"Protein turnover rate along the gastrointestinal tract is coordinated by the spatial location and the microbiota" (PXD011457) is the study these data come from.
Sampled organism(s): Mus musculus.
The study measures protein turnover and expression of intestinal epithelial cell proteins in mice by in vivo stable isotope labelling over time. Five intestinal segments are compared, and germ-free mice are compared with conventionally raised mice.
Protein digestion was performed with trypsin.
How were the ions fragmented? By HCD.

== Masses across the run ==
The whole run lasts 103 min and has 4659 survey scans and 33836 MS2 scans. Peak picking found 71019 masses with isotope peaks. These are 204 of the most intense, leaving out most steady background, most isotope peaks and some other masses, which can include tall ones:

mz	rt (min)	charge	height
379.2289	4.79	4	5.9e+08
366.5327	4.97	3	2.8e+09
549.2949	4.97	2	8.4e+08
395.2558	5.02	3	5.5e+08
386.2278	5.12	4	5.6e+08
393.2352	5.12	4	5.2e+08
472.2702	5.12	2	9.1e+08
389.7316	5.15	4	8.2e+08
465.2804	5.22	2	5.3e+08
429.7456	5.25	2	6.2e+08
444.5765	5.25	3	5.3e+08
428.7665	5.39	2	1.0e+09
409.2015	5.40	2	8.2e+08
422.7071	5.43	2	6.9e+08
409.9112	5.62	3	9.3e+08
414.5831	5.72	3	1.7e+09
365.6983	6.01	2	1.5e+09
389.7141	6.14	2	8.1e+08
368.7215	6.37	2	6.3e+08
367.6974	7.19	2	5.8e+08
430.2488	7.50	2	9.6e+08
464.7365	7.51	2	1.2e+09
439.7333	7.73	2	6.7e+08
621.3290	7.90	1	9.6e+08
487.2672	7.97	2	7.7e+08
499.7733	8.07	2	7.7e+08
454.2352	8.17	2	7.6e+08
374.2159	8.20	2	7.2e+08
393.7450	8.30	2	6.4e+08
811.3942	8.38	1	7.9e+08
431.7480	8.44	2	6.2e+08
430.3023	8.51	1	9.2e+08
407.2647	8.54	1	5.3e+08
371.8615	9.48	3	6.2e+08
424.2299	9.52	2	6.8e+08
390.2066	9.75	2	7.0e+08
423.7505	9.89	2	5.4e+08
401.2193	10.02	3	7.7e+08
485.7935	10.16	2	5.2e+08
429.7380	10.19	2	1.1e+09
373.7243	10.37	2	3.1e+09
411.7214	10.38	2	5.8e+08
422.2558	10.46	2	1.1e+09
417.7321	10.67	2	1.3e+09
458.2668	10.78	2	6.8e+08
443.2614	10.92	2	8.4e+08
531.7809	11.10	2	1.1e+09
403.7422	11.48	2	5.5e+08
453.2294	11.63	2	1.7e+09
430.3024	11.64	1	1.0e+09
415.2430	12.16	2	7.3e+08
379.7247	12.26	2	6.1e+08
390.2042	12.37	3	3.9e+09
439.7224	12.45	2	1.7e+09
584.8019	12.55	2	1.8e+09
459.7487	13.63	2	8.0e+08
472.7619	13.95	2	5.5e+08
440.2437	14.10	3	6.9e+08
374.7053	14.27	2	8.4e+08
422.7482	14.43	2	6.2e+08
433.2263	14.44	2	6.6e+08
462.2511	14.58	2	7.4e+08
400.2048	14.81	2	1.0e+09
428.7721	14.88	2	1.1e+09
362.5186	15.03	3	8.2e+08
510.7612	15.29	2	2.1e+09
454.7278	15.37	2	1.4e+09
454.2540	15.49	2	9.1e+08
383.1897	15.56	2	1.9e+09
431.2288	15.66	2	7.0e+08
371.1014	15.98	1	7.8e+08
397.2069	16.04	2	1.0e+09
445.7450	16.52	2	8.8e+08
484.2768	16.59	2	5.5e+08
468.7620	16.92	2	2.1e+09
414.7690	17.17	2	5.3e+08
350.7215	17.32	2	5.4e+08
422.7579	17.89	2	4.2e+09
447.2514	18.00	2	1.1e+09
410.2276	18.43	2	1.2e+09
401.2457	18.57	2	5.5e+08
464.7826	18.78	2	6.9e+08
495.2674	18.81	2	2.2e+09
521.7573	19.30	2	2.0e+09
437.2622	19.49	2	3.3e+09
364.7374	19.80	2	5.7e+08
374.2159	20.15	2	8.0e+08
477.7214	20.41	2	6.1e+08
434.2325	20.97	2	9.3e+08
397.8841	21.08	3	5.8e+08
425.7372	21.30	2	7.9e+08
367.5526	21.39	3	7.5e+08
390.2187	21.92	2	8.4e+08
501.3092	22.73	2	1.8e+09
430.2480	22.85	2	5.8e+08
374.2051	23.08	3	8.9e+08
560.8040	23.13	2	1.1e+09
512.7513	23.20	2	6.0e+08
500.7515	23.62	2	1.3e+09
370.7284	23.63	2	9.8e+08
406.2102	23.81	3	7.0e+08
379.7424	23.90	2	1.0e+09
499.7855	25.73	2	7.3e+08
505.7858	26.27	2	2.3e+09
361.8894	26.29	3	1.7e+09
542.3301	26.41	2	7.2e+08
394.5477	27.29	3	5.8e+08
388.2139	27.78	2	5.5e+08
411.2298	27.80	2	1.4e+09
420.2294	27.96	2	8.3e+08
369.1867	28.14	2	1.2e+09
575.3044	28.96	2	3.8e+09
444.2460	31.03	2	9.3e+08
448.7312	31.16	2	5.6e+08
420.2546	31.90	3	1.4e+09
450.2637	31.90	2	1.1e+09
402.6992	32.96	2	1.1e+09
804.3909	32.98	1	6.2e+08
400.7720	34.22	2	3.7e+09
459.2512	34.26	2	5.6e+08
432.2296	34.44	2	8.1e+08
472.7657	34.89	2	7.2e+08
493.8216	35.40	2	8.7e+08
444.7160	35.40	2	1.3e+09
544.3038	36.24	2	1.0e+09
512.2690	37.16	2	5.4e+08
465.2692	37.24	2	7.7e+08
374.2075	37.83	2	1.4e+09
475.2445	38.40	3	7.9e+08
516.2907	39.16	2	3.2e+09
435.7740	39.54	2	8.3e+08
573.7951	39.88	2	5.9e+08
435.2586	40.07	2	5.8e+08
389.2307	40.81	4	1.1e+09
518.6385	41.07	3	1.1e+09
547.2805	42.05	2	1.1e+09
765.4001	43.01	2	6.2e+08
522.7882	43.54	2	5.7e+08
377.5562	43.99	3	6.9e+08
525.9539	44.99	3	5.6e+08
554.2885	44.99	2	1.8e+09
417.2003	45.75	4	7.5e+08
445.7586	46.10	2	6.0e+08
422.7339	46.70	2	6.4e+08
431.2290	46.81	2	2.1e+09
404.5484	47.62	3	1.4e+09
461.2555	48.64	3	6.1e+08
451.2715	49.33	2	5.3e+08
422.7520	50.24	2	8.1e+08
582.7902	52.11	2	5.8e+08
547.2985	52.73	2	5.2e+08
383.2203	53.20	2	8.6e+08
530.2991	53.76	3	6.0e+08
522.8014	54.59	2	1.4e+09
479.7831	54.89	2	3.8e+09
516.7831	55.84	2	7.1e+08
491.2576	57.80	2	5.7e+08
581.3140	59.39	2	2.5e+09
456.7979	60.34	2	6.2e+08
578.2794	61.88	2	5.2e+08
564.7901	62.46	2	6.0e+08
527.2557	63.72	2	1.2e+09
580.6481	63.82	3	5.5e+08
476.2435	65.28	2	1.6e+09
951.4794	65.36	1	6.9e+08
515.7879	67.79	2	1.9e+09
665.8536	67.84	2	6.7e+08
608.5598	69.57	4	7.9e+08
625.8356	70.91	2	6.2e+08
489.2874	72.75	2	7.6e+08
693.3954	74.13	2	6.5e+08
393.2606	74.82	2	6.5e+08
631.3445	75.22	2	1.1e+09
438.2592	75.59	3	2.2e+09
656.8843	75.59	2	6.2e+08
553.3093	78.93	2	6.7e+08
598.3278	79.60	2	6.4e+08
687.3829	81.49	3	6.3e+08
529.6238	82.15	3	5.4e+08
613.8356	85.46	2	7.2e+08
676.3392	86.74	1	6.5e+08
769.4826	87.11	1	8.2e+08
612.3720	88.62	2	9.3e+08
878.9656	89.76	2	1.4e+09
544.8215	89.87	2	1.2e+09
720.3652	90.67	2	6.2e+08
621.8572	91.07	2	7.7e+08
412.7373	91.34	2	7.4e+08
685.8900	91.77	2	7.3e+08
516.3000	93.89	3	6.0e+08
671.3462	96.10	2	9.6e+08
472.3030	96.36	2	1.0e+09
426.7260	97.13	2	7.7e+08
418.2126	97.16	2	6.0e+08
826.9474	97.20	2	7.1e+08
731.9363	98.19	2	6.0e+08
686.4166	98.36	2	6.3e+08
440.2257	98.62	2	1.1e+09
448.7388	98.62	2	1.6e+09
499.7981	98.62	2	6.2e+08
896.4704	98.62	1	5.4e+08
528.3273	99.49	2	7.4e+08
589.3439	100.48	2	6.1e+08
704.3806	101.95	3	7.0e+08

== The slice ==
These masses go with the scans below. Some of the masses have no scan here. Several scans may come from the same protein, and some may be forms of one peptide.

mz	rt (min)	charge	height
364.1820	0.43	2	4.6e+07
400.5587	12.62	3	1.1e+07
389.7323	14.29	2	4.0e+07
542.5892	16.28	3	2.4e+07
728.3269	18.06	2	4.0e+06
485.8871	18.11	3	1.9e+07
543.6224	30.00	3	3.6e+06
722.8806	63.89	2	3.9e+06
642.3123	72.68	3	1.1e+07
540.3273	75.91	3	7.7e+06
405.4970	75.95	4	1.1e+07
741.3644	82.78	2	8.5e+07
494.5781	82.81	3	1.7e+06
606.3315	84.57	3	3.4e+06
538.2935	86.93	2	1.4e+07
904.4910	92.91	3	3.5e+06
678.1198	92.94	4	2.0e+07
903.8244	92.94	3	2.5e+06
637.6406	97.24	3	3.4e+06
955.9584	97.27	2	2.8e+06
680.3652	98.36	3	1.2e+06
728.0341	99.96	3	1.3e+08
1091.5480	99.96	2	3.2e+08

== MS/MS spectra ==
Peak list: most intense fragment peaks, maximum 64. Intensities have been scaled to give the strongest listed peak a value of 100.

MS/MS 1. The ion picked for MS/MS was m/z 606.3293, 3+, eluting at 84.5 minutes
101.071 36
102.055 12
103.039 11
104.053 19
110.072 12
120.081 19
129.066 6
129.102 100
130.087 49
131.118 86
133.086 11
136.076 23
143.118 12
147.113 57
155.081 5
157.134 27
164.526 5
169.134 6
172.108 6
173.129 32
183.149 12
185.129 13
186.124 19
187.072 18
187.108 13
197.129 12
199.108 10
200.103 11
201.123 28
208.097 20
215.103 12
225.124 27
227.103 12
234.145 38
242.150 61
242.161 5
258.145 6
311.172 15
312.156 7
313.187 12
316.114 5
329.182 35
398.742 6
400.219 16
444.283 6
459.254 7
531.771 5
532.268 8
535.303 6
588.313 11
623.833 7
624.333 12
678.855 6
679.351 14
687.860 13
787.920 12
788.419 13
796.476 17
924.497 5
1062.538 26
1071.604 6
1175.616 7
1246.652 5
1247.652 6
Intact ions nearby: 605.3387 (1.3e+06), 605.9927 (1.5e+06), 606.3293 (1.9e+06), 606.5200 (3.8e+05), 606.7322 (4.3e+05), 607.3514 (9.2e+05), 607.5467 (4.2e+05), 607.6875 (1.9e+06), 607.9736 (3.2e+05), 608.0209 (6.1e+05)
Best match: LQSLQALSC[Carbamidomethyl]TRNPLSK at M+1
Match confidence: 0.99
Assignments:
| m/z | ion |
|---|---|
| 147.11 | y1 |
| 234.15 | y2 |
| 444.28 | y4 |
| 1062.54 | y9 |
| 531.77 | y9²⁺ |
| 1175.62 | y10 |
| 588.31 | y10²⁺ |
| 1246.65 | y11 |
| 623.83 | y11²⁺ |
| 687.86 | y12²⁺ |
| 787.92 | y14²⁺ |
| 242.15 | b2 |
| 329.18 | b3 |
| 129.10 | y1-H2O |
| 130.09 | y1-NH3 |
| 678.86 | y12-H2O²⁺ |
| 679.35 | y12-NH3²⁺ |
| 225.12 | b2-NH3 |
| 311.17 | b3-H2O |
| 312.16 | b3-NH3 |
| 624.33 | b6-NH3 |
| 313.19 | internal-LQA |
| 400.22 | internal-SLQA |
| 101.07 | imm(Q) |
| 532.27 | y9²⁺ M+1 |
| 788.42 | y14²⁺ M+1 |
| 1247.65 | y11 M+1 |

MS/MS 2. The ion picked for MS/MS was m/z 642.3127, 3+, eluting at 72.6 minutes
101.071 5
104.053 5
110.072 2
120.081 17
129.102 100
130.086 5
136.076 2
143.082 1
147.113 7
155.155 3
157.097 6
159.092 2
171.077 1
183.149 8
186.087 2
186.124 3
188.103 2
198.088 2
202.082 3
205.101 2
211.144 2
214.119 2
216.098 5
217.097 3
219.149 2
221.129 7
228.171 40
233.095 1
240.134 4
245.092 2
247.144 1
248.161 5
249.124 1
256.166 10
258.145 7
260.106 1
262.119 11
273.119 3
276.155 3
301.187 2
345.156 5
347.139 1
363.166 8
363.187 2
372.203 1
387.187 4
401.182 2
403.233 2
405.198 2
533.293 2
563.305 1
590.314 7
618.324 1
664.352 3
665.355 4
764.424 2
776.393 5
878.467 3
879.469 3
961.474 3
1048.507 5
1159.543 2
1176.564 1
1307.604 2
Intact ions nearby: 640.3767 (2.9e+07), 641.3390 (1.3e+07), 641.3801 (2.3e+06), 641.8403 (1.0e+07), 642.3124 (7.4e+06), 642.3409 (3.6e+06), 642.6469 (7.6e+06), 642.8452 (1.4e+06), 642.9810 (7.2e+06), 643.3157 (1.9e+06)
Best match: [Carbamidomethyl]-VVFNTMQSGQWGKEEK
Match confidence: 0.90
Assignments:
| m/z | ion |
|---|---|
| 147.11 | y1 |
| 276.16 | y2 |
| 405.20 | y3 |
| 533.29 | y4 |
| 590.31 | y5 |
| 776.39 | y6 |
| 961.47 | y8 |
| 1048.51 | y9 |
| 1176.56 | y10 |
| 1307.60 | y11 |
| 157.10 | b1 |
| 256.17 | b2 |
| 403.23 | b3 |
| 618.32 | b5 |
| 130.09 | y1-NH3 |
| 258.15 | y2-H2O |
| 387.19 | y3-H2O |
| 1159.54 | y10-NH3 |
| 129.10 | a1 |
| 228.17 | a2 |
| 186.09 | internal-GQ |
| 186.12 | internal-GK |
| 188.10 | internal-NT-CO |
| 198.09 | internal-NT-H2O |
| 205.10 | internal-TM-CO |
| 216.10 | internal-NT |
| 219.15 | internal-VF-CO |
| 233.10 | internal-TM |
| 247.14 | internal-VF |
| 260.11 | internal-MQ |
| 262.12 | internal-FN |
| 273.12 | internal-QSG |
| 345.16 | internal-FNT-H2O |
| 347.14 | internal-NTM |
| 363.17 | internal-FNT |
| 372.20 | internal-WGK |
| 101.07 | imm(Q) |
| 104.05 | imm(M) |
| 120.08 | imm(F) |
| 159.09 | imm(W) |

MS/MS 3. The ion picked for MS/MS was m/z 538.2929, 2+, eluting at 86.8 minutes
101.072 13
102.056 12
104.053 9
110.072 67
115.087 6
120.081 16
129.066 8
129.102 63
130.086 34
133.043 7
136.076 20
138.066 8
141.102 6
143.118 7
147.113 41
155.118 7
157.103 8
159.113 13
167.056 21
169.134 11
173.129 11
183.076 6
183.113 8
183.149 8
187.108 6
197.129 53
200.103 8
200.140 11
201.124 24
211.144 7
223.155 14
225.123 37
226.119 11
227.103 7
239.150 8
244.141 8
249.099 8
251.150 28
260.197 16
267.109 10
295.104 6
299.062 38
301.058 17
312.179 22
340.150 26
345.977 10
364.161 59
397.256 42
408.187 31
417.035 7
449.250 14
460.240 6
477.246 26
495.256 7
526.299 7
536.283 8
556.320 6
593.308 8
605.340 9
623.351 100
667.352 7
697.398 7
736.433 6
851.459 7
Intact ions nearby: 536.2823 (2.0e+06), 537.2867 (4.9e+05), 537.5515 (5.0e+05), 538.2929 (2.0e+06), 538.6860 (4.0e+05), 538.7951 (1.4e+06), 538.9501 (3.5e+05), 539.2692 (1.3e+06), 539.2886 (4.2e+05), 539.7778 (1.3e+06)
Best match: [Gln->pyro-Glu]-QLDLPEHLK
Match confidence: 0.99
Assignments:
| m/z | ion |
|---|---|
| 147.11 | y1 |
| 260.20 | y2 |
| 397.26 | y3 |
| 526.30 | y4 |
| 623.35 | y5 |
| 312.18 | y5²⁺ |
| 736.43 | y6 |
| 851.46 | y7 |
| 225.12 | b2 |
| 340.15 | b3 |
| 129.10 | y1-H2O |
| 130.09 | y1-NH3 |
| 605.34 | y5-H2O |
| 197.13 | a2 |
| 183.15 | internal-LP-CO |
| 211.14 | internal-LP |
| 223.16 | internal-HL-CO |
| 227.10 | internal-PE |
| 249.10 | internal-EH-H2O |
| 251.15 | internal-HL |
| 267.11 | internal-EH |
| 364.16 | internal-PEH |
| 477.25 | internal-LPEH |
| 101.07 | imm(Q) |
| 102.06 | imm(E) |
| 110.07 | imm(H) |

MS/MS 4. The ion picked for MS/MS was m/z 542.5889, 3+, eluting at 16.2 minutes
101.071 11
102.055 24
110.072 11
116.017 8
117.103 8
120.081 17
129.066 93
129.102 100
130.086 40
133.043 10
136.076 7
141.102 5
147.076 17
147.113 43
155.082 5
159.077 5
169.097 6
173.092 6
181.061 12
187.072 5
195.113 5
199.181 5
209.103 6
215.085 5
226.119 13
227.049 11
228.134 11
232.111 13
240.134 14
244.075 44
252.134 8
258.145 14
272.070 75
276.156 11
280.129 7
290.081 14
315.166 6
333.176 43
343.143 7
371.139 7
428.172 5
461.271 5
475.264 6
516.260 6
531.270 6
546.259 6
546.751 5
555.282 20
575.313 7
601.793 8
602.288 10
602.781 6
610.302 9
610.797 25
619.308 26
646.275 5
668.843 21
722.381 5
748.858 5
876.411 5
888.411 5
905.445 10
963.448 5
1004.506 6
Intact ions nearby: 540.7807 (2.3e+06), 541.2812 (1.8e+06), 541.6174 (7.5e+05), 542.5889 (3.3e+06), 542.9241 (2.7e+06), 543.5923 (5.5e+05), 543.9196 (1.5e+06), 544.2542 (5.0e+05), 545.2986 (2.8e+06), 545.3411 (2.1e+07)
Best match: EC[Carbamidomethyl]VQC[Carbamidomethyl]RAFNKGEK
Match confidence: 0.99
Assignments:
| m/z | ion |
|---|---|
| 147.11 | y1 |
| 276.16 | y2 |
| 333.18 | y3 |
| 461.27 | y4 |
| 575.31 | y5 |
| 722.38 | y6 |
| 475.26 | y8²⁺ |
| 555.28 | y9²⁺ |
| 619.31 | y10²⁺ |
| 668.84 | y11²⁺ |
| 748.86 | y12²⁺ |
| 290.08 | b2 |
| 129.10 | y1-H2O |
| 130.09 | y1-NH3 |
| 258.15 | y2-H2O |
| 315.17 | y3-H2O |
| 610.30 | y10-H2O²⁺ |
| 610.80 | y10-NH3²⁺ |
| 272.07 | b2-H2O |
| 371.14 | b3-H2O |
| 102.06 | a1 |
| 159.08 | internal-GE-CO |
| 187.07 | internal-GE |
| 228.13 | internal-VQ |
| 101.07 | imm(Q) |
| 120.08 | imm(F) |
| 133.04 | imm(C(cam)) |

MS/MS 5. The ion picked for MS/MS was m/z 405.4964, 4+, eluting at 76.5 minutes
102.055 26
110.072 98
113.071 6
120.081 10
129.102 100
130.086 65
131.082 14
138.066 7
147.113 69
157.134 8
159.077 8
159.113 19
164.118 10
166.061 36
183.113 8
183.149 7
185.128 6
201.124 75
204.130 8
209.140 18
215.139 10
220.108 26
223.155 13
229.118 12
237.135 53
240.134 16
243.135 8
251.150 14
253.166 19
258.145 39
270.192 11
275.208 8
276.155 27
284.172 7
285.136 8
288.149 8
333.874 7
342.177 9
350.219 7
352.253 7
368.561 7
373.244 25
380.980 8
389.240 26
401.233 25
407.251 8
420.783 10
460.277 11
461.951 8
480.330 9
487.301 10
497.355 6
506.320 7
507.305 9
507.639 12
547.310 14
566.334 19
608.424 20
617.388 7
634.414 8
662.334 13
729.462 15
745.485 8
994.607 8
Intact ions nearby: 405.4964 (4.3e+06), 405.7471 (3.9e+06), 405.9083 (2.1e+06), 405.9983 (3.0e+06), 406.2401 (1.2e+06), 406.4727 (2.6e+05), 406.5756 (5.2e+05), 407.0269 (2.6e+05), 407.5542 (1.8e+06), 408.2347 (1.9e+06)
Best match: VHLRPLKLDSALEK
Match confidence: 0.99
Assignments:
| m/z | ion |
|---|---|
| 147.11 | y1 |
| 276.16 | y2 |
| 389.24 | y3 |
| 460.28 | y4 |
| 547.31 | y5 |
| 662.33 | y6 |
| 507.31 | y13³⁺ |
| 237.14 | b2 |
| 350.22 | b3 |
| 506.32 | b4 |
| 129.10 | y1-H2O |
| 130.09 | y1-NH3 |
| 258.15 | y2-H2O |
| 209.14 | a2 |
| 131.08 | internal-SA-CO |
| 157.13 | internal-AL-CO |
| 159.08 | internal-SA |
| 185.13 | internal-AL |
| 201.12 | internal-LD-CO |
| 215.14 | internal-LE-CO |
| 223.16 | internal-HL-CO |
| 229.12 | internal-LD |
| 243.14 | internal-LE |
| 251.15 | internal-HL |
| 270.19 | internal-LR |
| 407.25 | internal-HLR |
| 480.33 | internal-LRPL |
| 102.06 | imm(E) |
| 110.07 | imm(H) |
| 507.64 | y13³⁺ M+1 |

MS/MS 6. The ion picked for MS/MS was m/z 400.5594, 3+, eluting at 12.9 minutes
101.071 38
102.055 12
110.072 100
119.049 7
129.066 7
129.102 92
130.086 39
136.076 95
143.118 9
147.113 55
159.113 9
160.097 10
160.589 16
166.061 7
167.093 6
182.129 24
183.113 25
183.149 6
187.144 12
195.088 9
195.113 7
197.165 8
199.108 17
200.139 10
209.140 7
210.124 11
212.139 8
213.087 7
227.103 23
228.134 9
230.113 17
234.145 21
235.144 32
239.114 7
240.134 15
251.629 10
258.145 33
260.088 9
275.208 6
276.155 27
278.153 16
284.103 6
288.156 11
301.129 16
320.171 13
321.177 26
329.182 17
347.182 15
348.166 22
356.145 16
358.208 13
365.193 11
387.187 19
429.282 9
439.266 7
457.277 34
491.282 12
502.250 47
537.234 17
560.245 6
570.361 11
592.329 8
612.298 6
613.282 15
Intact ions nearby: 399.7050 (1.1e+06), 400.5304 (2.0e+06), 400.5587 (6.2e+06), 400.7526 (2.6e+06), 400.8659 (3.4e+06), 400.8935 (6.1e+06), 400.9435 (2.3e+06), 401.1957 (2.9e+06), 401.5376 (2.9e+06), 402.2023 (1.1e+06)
Best match: KTQVLQPEEK
Match confidence: 0.99
Assignments:
| m/z | ion |
|---|---|
| 147.11 | y1 |
| 276.16 | y2 |
| 502.25 | y4 |
| 251.63 | y4²⁺ |
| 358.21 | b3 |
| 457.28 | b4 |
| 570.36 | b5 |
| 129.10 | y1-H2O |
| 130.09 | y1-NH3 |
| 258.15 | y2-H2O |
| 387.19 | y3-H2O |
| 612.30 | y5-H2O |
| 613.28 | y5-NH3 |
| 212.14 | b2-H2O |
| 439.27 | b4-H2O |
| 429.28 | a4 |
| 329.18 | internal-TQV |
| 356.15 | internal-PEE |
| 101.07 | imm(Q) |
| 102.06 | imm(E) |

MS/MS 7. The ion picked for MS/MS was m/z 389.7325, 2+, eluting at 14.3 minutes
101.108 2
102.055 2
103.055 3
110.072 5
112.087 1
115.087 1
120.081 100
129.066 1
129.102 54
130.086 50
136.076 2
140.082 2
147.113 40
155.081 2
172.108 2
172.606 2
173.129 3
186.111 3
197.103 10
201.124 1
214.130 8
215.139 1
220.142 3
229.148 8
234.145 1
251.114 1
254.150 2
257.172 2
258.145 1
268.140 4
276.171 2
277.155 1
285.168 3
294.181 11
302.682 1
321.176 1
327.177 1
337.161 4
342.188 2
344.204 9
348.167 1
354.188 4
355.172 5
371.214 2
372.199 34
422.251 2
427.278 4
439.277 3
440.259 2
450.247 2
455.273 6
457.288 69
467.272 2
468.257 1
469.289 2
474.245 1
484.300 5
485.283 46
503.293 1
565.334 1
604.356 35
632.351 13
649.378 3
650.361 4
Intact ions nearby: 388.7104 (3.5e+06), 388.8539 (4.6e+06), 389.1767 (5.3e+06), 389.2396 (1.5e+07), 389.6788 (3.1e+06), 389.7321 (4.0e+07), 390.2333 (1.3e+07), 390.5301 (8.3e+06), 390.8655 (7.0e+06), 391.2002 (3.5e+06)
Best match: GRASIFK
Match confidence: 0.98
Assignments:
| m/z | ion |
|---|---|
| 147.11 | y1 |
| 294.18 | y2 |
| 565.33 | y5 |
| 214.13 | b2 |
| 285.17 | b3 |
| 372.20 | b4 |
| 485.28 | b5 |
| 632.35 | b6 |
| 129.10 | y1-H2O |
| 130.09 | y1-NH3 |
| 276.17 | y2-H2O |
| 277.16 | y2-NH3 |
| 197.10 | b2-NH3 |
| 268.14 | b3-NH3 |
| 354.19 | b4-H2O |
| 355.17 | b4-NH3 |
| 467.27 | b5-H2O |
| 468.26 | b5-NH3 |
| 257.17 | a3 |
| 344.20 | a4 |
| 457.29 | a5 |
| 604.36 | a6 |
| 173.13 | internal-SI-CO |
| 201.12 | internal-SI |
| 101.11 | imm(K) |
| 112.09 | imm(R-NH3) |
| 120.08 | imm(F) |

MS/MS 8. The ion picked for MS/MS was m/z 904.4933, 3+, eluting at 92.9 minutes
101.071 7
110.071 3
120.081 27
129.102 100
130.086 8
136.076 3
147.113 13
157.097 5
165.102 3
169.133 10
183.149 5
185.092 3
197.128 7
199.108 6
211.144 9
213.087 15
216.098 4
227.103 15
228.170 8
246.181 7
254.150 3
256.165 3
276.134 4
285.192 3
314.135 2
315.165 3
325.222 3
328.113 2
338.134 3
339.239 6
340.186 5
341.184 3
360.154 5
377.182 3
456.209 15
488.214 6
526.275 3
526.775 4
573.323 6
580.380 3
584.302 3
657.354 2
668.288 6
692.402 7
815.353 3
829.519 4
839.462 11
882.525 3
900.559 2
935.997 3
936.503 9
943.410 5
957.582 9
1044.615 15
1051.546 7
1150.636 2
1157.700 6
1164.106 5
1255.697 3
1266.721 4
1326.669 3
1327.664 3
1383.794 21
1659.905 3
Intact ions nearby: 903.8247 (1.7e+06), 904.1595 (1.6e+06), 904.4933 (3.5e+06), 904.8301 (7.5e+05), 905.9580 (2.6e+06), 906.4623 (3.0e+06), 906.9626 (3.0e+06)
Best match: VGVKPVGSDPDFQPELSGAGSRLAVVK at M+2
Match confidence: 0.99
Assignments:
| m/z | ion |
|---|---|
| 147.11 | y1 |
| 246.18 | y2 |
| 829.52 | y8 |
| 900.56 | y9 |
| 957.58 | y10 |
| 1044.62 | y11 |
| 1157.70 | y12 |
| 1383.79 | y14 |
| 692.40 | y14²⁺ |
| 936.00 | y18²⁺ |
| 157.10 | b2 |
| 256.17 | b3 |
| 580.38 | b6 |
| 839.46 | b9 |
| 1051.55 | b11 |
| 526.28 | b11²⁺ |
| 1326.67 | b13 |
| 130.09 | y1-NH3 |
| 129.10 | a2 |
| 228.17 | a3 |
| 169.13 | internal-PV-CO |
| 185.09 | internal-DP-CO |
| 197.13 | internal-PV |
| 199.11 | internal-PE-CO |
| 213.09 | internal-DP |
| 216.10 | internal-SGA |
| 227.10 | internal-PE |
| 254.15 | internal-PVG |
| 276.13 | internal-FQ |
| 285.19 | internal-GVK |
| 325.22 | internal-VKP |
| 328.11 | internal-DPD |
| 340.19 | internal-PEL |
| 341.18 | internal-PVGS |
| 360.15 | internal-PDF |
| 456.21 | internal-PVGSD |
| 488.21 | internal-PDFQ |
| 101.07 | imm(Q) |
| 120.08 | imm(F) |
| 526.78 | b11²⁺ M+1 |
| 936.50 | y18²⁺ M+1 |
| 1327.66 | b13 M+1 |

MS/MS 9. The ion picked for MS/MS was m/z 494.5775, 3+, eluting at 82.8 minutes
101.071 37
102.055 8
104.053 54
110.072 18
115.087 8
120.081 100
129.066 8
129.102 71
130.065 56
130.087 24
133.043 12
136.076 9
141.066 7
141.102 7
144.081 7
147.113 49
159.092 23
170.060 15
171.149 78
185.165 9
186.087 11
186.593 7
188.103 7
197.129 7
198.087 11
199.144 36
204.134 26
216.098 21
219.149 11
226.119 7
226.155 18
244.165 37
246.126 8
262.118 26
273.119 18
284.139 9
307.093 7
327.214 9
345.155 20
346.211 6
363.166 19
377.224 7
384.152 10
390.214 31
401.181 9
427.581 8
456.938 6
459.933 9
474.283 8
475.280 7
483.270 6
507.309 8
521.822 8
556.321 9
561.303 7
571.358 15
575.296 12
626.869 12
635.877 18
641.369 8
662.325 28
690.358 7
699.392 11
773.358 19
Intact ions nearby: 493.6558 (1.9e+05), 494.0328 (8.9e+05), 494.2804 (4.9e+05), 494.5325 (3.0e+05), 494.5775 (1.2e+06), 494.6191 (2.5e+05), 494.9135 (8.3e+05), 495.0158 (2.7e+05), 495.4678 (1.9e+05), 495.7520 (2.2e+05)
Best match: VVFNTMQSGQWGK
Match confidence: 0.99
Assignments:
| m/z | ion |
|---|---|
| 147.11 | y1 |
| 204.13 | y2 |
| 390.21 | y3 |
| 575.30 | y5 |
| 662.33 | y6 |
| 199.14 | b2 |
| 346.21 | b3 |
| 561.30 | b5 |
| 129.10 | y1-H2O |
| 130.09 | y1-NH3 |
| 773.36 | y7-NH3 |
| 171.15 | a2 |
| 186.09 | internal-GQ |
| 188.10 | internal-NT-CO |
| 198.09 | internal-NT-H2O |
| 216.10 | internal-NT |
| 262.12 | internal-FN |
| 273.12 | internal-QSG |
| 345.16 | internal-FNT-H2O |
| 363.17 | internal-FNT |
| 401.18 | internal-QSGQ |
| 101.07 | imm(Q) |
| 104.05 | imm(M) |
| 120.08 | imm(F) |
| 159.09 | imm(W) |

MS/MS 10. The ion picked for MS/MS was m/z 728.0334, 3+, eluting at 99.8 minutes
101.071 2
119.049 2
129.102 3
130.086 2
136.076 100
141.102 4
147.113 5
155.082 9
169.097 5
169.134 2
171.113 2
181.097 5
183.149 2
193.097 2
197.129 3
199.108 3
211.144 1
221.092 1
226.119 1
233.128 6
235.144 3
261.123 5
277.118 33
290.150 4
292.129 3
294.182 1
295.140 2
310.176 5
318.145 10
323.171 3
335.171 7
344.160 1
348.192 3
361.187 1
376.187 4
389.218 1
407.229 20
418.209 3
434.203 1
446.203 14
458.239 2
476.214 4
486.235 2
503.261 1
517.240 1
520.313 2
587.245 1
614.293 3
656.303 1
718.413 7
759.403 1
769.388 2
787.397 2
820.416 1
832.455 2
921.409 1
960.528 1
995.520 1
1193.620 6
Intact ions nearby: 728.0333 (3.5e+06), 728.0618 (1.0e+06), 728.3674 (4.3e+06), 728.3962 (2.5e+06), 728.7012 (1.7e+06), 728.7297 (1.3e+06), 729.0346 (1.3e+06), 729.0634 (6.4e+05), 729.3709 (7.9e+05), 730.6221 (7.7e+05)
Best match: [Acetyl]-AYVPAPGYQPTYNPTLPYK
Match confidence: 0.99
Assignments:
| m/z | ion |
|---|---|
| 147.11 | y1 |
| 310.18 | y2 |
| 407.23 | y3 |
| 520.31 | y4 |
| 718.41 | y6 |
| 832.46 | y7 |
| 995.52 | y8 |
| 1193.62 | y10 |
| 277.12 | b2 |
| 376.19 | b3 |
| 129.10 | y1-H2O |
| 130.09 | y1-NH3 |
| 389.22 | y3-H2O |
| 348.19 | a3 |
| 141.10 | internal-PA-CO |
| 155.08 | internal-PG |
| 169.10 | internal-PA |
| 169.13 | internal-VP-CO |
| 171.11 | internal-PT-CO |
| 181.10 | internal-PT-H2O |
| 183.15 | internal-LP-CO |
| 193.10 | internal-GY-CO |
| 197.13 | internal-VP |
| 199.11 | internal-PT |
| 211.14 | internal-LP |
| 221.09 | internal-GY |
| 226.12 | internal-QP |
| 233.13 | internal-PY-CO |
| 261.12 | internal-PY |
| 292.13 | internal-YQ |
| 318.15 | internal-PGY |
| 323.17 | internal-PAPG |
| 446.20 | internal-PGYQ |
| 476.21 | internal-PTYN |
| 486.24 | internal-PAPGY |
| 614.29 | internal-PAPGYQ |
| 101.07 | imm(Q) |
| 136.08 | imm(Y) |

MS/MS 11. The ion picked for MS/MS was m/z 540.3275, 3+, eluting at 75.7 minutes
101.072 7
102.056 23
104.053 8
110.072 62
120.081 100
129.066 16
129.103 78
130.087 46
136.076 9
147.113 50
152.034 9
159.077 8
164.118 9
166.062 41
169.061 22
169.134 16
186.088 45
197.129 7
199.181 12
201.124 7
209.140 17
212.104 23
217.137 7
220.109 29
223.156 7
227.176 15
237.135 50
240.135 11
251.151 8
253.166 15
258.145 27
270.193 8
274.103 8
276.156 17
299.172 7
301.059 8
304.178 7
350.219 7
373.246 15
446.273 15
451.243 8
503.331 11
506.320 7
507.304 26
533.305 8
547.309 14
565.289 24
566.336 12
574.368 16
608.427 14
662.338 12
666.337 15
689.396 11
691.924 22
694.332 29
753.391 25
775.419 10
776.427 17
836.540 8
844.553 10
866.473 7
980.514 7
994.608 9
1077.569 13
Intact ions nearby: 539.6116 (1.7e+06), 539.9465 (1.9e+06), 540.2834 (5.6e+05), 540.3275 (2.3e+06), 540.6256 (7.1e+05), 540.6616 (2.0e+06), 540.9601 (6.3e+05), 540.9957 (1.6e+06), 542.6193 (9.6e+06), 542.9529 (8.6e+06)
The same neutral mass as scan 5, at another charge. Recurring here: scan 5's b2, b3, b4, y1, y2, y5, y6 and y13³⁺.
Best match: VHLRPLKLDSALEK
Match confidence: 0.99
Assignments:
| m/z | ion |
|---|---|
| 147.11 | y1 |
| 276.16 | y2 |
| 547.31 | y5 |
| 662.34 | y6 |
| 775.42 | y7 |
| 691.92 | y12²⁺ |
| 507.30 | y13³⁺ |
| 237.14 | b2 |
| 350.22 | b3 |
| 506.32 | b4 |
| 844.55 | b7 |
| 129.10 | y1-H2O |
| 130.09 | y1-NH3 |
| 258.15 | y2-H2O |
| 209.14 | a2 |
| 274.10 | internal-DSA |
| 102.06 | imm(E) |
| 110.07 | imm(H) |

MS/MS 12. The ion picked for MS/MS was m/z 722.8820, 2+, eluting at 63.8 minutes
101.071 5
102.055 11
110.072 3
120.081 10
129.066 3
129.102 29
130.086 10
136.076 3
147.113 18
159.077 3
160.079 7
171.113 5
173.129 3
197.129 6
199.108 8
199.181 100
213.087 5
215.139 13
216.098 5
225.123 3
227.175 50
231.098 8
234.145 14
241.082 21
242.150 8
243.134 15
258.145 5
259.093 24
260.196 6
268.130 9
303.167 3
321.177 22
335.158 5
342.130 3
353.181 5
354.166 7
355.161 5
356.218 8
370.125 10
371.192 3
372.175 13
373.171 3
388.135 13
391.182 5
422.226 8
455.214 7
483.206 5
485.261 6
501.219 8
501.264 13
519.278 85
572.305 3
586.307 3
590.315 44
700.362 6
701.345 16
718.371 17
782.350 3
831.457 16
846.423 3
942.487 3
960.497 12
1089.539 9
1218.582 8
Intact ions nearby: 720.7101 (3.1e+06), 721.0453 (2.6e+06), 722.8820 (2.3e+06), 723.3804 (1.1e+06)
Best match: LLEEEIQAPTSSK
Match confidence: 0.99
Assignments:
| m/z | ion |
|---|---|
| 147.11 | y1 |
| 234.15 | y2 |
| 321.18 | y3 |
| 422.23 | y4 |
| 519.28 | y5 |
| 590.32 | y6 |
| 718.37 | y7 |
| 831.46 | y8 |
| 960.50 | y9 |
| 1089.54 | y10 |
| 1218.58 | y11 |
| 227.18 | b2 |
| 356.22 | b3 |
| 485.26 | b4 |
| 129.10 | y1-H2O |
| 130.09 | y1-NH3 |
| 303.17 | y3-H2O |
| 501.26 | y5-H2O |
| 572.31 | y6-H2O |
| 700.36 | y7-H2O |
| 701.35 | y7-NH3 |
| 942.49 | y9-H2O |
| 199.18 | a2 |
| 171.11 | internal-PT-CO |
| 199.11 | internal-PT |
| 215.14 | internal-LE-CO |
| 225.12 | internal-LE-H2O |
| 231.10 | internal-EE-CO |
| 241.08 | internal-EE-H2O |
| 242.15 | internal-IQ |
| 243.13 | internal-LE |
| 259.09 | internal-EE |
| 353.18 | internal-EIQ-H2O |
| 354.17 | internal-LEE-H2O |
| 370.13 | internal-EEE-H2O |
| 371.19 | internal-EIQ |
| 372.18 | internal-LEE |
| 373.17 | internal-PTSS |
| 388.14 | internal-EEE |
| 501.22 | internal-LEEE |
| 101.07 | imm(Q) |
| 102.06 | imm(E) |

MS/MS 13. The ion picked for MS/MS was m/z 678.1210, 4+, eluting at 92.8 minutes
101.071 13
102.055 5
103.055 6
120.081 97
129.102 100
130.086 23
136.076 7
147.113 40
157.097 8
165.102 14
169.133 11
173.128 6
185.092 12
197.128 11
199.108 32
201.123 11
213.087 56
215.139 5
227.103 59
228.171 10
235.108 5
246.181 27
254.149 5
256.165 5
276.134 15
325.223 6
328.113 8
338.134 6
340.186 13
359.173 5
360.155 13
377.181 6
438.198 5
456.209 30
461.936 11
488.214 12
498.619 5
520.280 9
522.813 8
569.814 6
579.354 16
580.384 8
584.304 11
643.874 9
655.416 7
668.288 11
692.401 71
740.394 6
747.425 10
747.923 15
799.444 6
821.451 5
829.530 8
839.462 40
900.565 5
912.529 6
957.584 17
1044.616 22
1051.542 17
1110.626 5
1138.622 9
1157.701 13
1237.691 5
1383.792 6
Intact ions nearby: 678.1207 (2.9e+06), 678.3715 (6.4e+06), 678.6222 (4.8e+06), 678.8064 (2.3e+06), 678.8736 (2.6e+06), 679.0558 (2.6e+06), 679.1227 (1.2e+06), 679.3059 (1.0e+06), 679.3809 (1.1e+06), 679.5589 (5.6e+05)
Best match: VGVKPVGSDPDFQPELSGAGSRLAVVK
Match confidence: 0.99
Assignments:
| m/z | ion |
|---|---|
| 147.11 | y1 |
| 246.18 | y2 |
| 173.13 | y3²⁺ |
| 829.53 | y8 |
| 900.57 | y9 |
| 957.58 | y10 |
| 1044.62 | y11 |
| 522.81 | y11²⁺ |
| 1157.70 | y12 |
| 579.35 | y12²⁺ |
| 643.87 | y13²⁺ |
| 1383.79 | y14 |
| 692.40 | y14²⁺ |
| 461.94 | y14³⁺ |
| 157.10 | b2 |
| 256.17 | b3 |
| 580.38 | b6 |
| 839.46 | b9 |
| 1051.54 | b11 |
| 130.09 | y1-NH3 |
| 747.43 | y15-H2O²⁺ |
| 747.92 | y15-NH3²⁺ |
| 821.45 | b9-H2O |
| 129.10 | a2 |
| 228.17 | a3 |
| 169.13 | internal-PV-CO |
| 185.09 | internal-DP-CO |
| 197.13 | internal-PV |
| 199.11 | internal-PE-CO |
| 201.12 | internal-LS |
| 213.09 | internal-DP |
| 227.10 | internal-PE |
| 254.15 | internal-PVG |
| 276.13 | internal-FQ |
| 325.22 | internal-VKP |
| 328.11 | internal-DPD |
| 340.19 | internal-PEL |
| 360.16 | internal-PDF |
| 456.21 | internal-PVGSD |
| 488.21 | internal-PDFQ |
| 101.07 | imm(Q) |
| 102.06 | imm(E) |
| 120.08 | imm(F) |

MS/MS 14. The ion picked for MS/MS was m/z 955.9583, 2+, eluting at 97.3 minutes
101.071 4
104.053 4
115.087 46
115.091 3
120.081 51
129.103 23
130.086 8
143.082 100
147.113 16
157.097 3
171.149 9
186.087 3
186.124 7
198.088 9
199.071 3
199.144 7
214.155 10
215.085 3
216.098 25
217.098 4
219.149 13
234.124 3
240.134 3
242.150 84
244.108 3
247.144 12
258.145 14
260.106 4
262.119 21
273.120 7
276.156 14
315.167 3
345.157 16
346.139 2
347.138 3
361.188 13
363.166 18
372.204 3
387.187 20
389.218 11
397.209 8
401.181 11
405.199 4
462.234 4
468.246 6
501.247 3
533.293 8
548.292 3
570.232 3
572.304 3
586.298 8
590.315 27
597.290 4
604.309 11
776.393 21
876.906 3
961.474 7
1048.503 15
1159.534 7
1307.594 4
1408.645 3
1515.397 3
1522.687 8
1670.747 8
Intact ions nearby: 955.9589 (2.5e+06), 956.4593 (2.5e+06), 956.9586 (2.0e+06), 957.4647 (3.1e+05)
Against scan 2, the neutral mass is about 14.01 Da lighter. The peaks in common include scan 2's y2, y3, y4, y5, y6, y8, y9 and y11. Moved by the same mass: scan 2's b1 to 143.08, b2 to 242.15, b3 to 389.22, b5 to 604.31.
Best match: [Carbamyl]-VVFNTMQSGQWGKEEK
Match confidence: 0.90
Assignments:
| m/z | ion |
|---|---|
| 147.11 | y1 |
| 276.16 | y2 |
| 405.20 | y3 |
| 533.29 | y4 |
| 590.32 | y5 |
| 776.39 | y6 |
| 961.47 | y8 |
| 1048.50 | y9 |
| 1307.59 | y11 |
| 1408.65 | y12 |
| 1522.69 | y13 |
| 143.08 | b1 |
| 242.15 | b2 |
| 389.22 | b3 |
| 604.31 | b5 |
| 129.10 | y1-H2O |
| 130.09 | y1-NH3 |
| 258.15 | y2-H2O |
| 387.19 | y3-H2O |
| 572.30 | y5-H2O |
| 1159.53 | y10-NH3 |
| 586.30 | b5-H2O |
| 115.09 | a1 |
| 214.16 | a2 |
| 186.09 | internal-GQ |
| 186.12 | internal-GK |
| 198.09 | internal-NT-H2O |
| 216.10 | internal-NT |
| 219.15 | internal-VF-CO |
| 234.12 | internal-FN-CO |
| 244.11 | internal-WG |
| 247.14 | internal-VF |
| 260.11 | internal-MQ |
| 262.12 | internal-FN |
| 273.12 | internal-QSG |
| 315.17 | internal-GKE |
| 345.16 | internal-FNT-H2O |
| 347.14 | internal-NTM |
| 361.19 | internal-VFN |
| 363.17 | internal-FNT |
| 372.20 | internal-WGK |
| 401.18 | internal-QSGQ |
| 462.23 | internal-VFNT |
| 501.25 | internal-WGKE |
| 101.07 | imm(Q) |
| 104.05 | imm(M) |
| 120.08 | imm(F) |

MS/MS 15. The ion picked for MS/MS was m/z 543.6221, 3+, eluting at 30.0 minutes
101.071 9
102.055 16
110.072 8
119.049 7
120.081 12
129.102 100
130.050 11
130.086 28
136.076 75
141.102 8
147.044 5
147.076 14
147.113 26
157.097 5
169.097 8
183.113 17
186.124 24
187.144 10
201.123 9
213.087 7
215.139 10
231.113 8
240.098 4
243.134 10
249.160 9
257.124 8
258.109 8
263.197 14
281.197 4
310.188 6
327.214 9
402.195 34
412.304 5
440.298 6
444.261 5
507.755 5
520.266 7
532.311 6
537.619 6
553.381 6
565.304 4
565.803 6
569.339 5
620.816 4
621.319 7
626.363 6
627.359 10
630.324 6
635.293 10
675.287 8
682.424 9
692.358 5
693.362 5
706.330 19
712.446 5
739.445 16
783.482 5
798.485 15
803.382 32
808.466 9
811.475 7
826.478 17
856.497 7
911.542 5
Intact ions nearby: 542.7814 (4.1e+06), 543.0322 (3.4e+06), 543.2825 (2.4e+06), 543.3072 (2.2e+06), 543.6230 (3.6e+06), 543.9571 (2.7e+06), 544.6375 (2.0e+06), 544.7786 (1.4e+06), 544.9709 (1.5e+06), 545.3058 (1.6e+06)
Best match: IGRIIEGSPADRC[Carbamidomethyl]GK
Match confidence: 0.99
Assignments:
| m/z | ion |
|---|---|
| 147.11 | y1 |
| 520.27 | y4 |
| 635.29 | y5 |
| 706.33 | y6 |
| 803.38 | y7 |
| 402.20 | y7²⁺ |
| 327.21 | b3 |
| 440.30 | b4 |
| 553.38 | b5 |
| 682.42 | b6 |
| 739.45 | b7 |
| 826.48 | b8 |
| 129.10 | y1-H2O |
| 130.09 | y1-NH3 |
| 186.12 | y2-H2O |
| 310.19 | b3-NH3 |
| 808.47 | b8-H2O |
| 412.30 | a4 |
| 798.49 | a8 |
| 537.62 | prec-H2O³⁺ |
| 102.06 | imm(E) |

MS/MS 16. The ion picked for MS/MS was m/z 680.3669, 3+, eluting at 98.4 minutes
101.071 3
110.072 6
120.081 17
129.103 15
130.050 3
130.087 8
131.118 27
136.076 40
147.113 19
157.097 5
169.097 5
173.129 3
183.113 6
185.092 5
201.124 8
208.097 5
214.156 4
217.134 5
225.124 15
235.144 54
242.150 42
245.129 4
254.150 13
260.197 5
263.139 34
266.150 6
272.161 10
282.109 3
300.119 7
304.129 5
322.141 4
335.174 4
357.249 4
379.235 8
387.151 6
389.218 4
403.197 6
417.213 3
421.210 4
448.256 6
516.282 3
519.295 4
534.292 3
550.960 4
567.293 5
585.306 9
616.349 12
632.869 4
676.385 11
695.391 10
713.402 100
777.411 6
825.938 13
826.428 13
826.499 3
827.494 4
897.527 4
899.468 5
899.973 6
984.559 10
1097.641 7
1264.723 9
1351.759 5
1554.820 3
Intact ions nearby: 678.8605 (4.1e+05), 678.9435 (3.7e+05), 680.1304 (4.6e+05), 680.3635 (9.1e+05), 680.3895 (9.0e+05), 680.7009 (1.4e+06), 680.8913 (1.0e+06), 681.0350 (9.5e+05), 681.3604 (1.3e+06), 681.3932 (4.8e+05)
Best match: LQFPSDSPTLTRTFSTLK
Match confidence: 0.90
Assignments:
| m/z | ion |
|---|---|
| 147.11 | y1 |
| 260.20 | y2 |
| 1264.72 | y11 |
| 632.87 | y11²⁺ |
| 1351.76 | y12 |
| 676.39 | y12²⁺ |
| 777.41 | y14²⁺ |
| 825.94 | y15²⁺ |
| 550.96 | y15³⁺ |
| 899.47 | y16²⁺ |
| 242.15 | b2 |
| 389.22 | b3 |
| 129.10 | y1-H2O |
| 130.09 | y1-NH3 |
| 225.12 | b2-NH3 |
| 214.16 | a2 |
| 282.11 | internal-PSD-H2O |
| 300.12 | internal-PSD |
| 387.15 | internal-PSDS |
| 101.07 | imm(Q) |
| 120.08 | imm(F) |
| 899.97 | y16²⁺ M+1 |
Likely also present: YVISAIPPALGMK (2+), giving b2 263.14, y3 335.17, y4 448.26, y5 519.30, b5 534.29, y6 616.35, y7 713.40, y9 897.53, y10 984.56, y11 1097.64

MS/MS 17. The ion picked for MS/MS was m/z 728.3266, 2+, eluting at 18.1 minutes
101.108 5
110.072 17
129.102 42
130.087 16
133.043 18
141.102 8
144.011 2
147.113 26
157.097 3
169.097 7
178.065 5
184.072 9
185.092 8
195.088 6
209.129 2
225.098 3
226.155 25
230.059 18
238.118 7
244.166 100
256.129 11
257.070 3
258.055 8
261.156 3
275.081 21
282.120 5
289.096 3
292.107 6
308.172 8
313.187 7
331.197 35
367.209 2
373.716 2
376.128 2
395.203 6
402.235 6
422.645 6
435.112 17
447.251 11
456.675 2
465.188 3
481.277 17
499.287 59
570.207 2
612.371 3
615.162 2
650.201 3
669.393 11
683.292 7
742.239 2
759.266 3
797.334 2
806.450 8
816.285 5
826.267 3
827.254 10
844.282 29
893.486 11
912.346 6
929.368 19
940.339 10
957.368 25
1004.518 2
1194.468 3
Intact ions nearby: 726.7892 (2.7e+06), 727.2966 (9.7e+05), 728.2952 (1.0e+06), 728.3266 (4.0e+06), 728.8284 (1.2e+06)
Best match: C[Carbamidomethyl]NC[Carbamidomethyl]QSHGIPASPK
Match confidence: 0.99
Assignments:
| m/z | ion |
|---|---|
| 147.11 | y1 |
| 244.17 | y2 |
| 331.20 | y3 |
| 402.24 | y4 |
| 499.29 | y5 |
| 612.37 | y6 |
| 669.39 | y7 |
| 806.45 | y8 |
| 893.49 | y9 |
| 447.25 | y9²⁺ |
| 275.08 | b2 |
| 435.11 | b3 |
| 650.20 | b5 |
| 844.28 | b7 |
| 422.65 | b7²⁺ |
| 957.37 | b8 |
| 129.10 | y1-H2O |
| 130.09 | y1-NH3 |
| 226.16 | y2-H2O |
| 313.19 | y3-H2O |
| 481.28 | y5-H2O |
| 1004.52 | y10-NH3 |
| 257.07 | b2-H2O |
| 258.06 | b2-NH3 |
| 826.27 | b7-H2O |
| 827.25 | b7-NH3 |
| 940.34 | b8-NH3 |
| 1194.47 | b11-H2O |
| 133.04 | a1 |
| 816.29 | a7 |
| 929.37 | a8 |
| 141.10 | internal-PA-CO |
| 157.10 | internal-SP-CO |
| 169.10 | internal-PA |
| 185.09 | internal-SP |
| 195.09 | internal-HG |
| 225.10 | internal-SH |
| 238.12 | internal-PAS-H2O |
| 256.13 | internal-PAS |
| 282.12 | internal-SHG |
| 289.10 | internal-C[Carbamidomethyl]Q |
| 308.17 | internal-HGI |
| 376.13 | internal-C[Carbamidomethyl]QS |
| 395.20 | internal-SHGI |
| 101.11 | imm(K) |
| 110.07 | imm(H) |

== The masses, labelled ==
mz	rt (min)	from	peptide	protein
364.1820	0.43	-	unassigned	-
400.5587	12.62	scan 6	KTQVLQPEEK	Afg3l2
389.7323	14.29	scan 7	GRASIFK	Afg3l2
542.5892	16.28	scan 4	EC[Carbamidomethyl]VQC[Carbamidomethyl]RAFNKGEK	Itgb1
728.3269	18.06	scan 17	C[Carbamidomethyl]NC[Carbamidomethyl]QSHGIPASPK	Itgb1
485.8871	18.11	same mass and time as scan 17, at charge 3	C[Carbamidomethyl]NC[Carbamidomethyl]QSHGIPASPK	Itgb1
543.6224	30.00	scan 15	IGRIIEGSPADRC[Carbamidomethyl]GK	Magi1
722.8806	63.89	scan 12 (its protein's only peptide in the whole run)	LLEEEIQAPTSSK	Paf1 (rests on one peptide)
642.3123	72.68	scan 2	[Carbamidomethyl]-VVFNTMQSGQWGKEEK	Lgals4
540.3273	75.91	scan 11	VHLRPLKLDSALEK	Afg3l2
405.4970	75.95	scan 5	VHLRPLKLDSALEK	Afg3l2
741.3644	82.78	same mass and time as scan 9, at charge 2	VVFNTMQSGQWGK	Lgals4
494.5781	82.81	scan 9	VVFNTMQSGQWGK	Lgals4
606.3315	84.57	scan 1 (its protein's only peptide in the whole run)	LQSLQALSC[Carbamidomethyl]TRNPLSK at M+1	Tbce (rests on one peptide)
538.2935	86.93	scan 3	[Gln->pyro-Glu]-QLDLPEHLK	Rfk
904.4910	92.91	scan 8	VGVKPVGSDPDFQPELSGAGSRLAVVK at M+2	Txnl1
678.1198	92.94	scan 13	VGVKPVGSDPDFQPELSGAGSRLAVVK	Txnl1
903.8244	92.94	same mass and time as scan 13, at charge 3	VGVKPVGSDPDFQPELSGAGSRLAVVK	Txnl1
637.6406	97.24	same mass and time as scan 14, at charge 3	[Carbamyl]-VVFNTMQSGQWGKEEK	Lgals4
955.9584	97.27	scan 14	[Carbamyl]-VVFNTMQSGQWGKEEK	Lgals4
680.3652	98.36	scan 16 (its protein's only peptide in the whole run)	LQFPSDSPTLTRTFSTLK	Tbce (rests on one peptide)
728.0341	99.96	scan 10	[Acetyl]-AYVPAPGYQPTYNPTLPYK	Lgals4 (or a close relative)
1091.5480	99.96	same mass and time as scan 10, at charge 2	[Acetyl]-AYVPAPGYQPTYNPTLPYK	Lgals4 (or a close relative)

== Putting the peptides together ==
- Scans 1 and 16: 2 peptides of Tubulin-specific chaperone E (Tbce, Q8CIV8). These scans cover residues 191-208 and 332-347 of its 524 residues.
- Scans 2, 9, 10 and 14: 3 peptides of Galectin-4 (Lgals4, Q8K419). These scans cover residues 2-20 and 74-89 of its 326 residues. 1 of the peptides could also come from a close relative.
- Scans 4 and 17: 2 peptides of Integrin beta-1 (Itgb1, P09055). These scans cover residues 464-476 and 645-657 of its 798 residues.
- Scans 5, 6, 7 and 11: 3 peptides of Mitochondrial inner membrane m-AAA protease component AFG3L2 (Afg3l2, Q8JZQ2). These scans cover residues 481-501 and 558-567 of its 802 residues.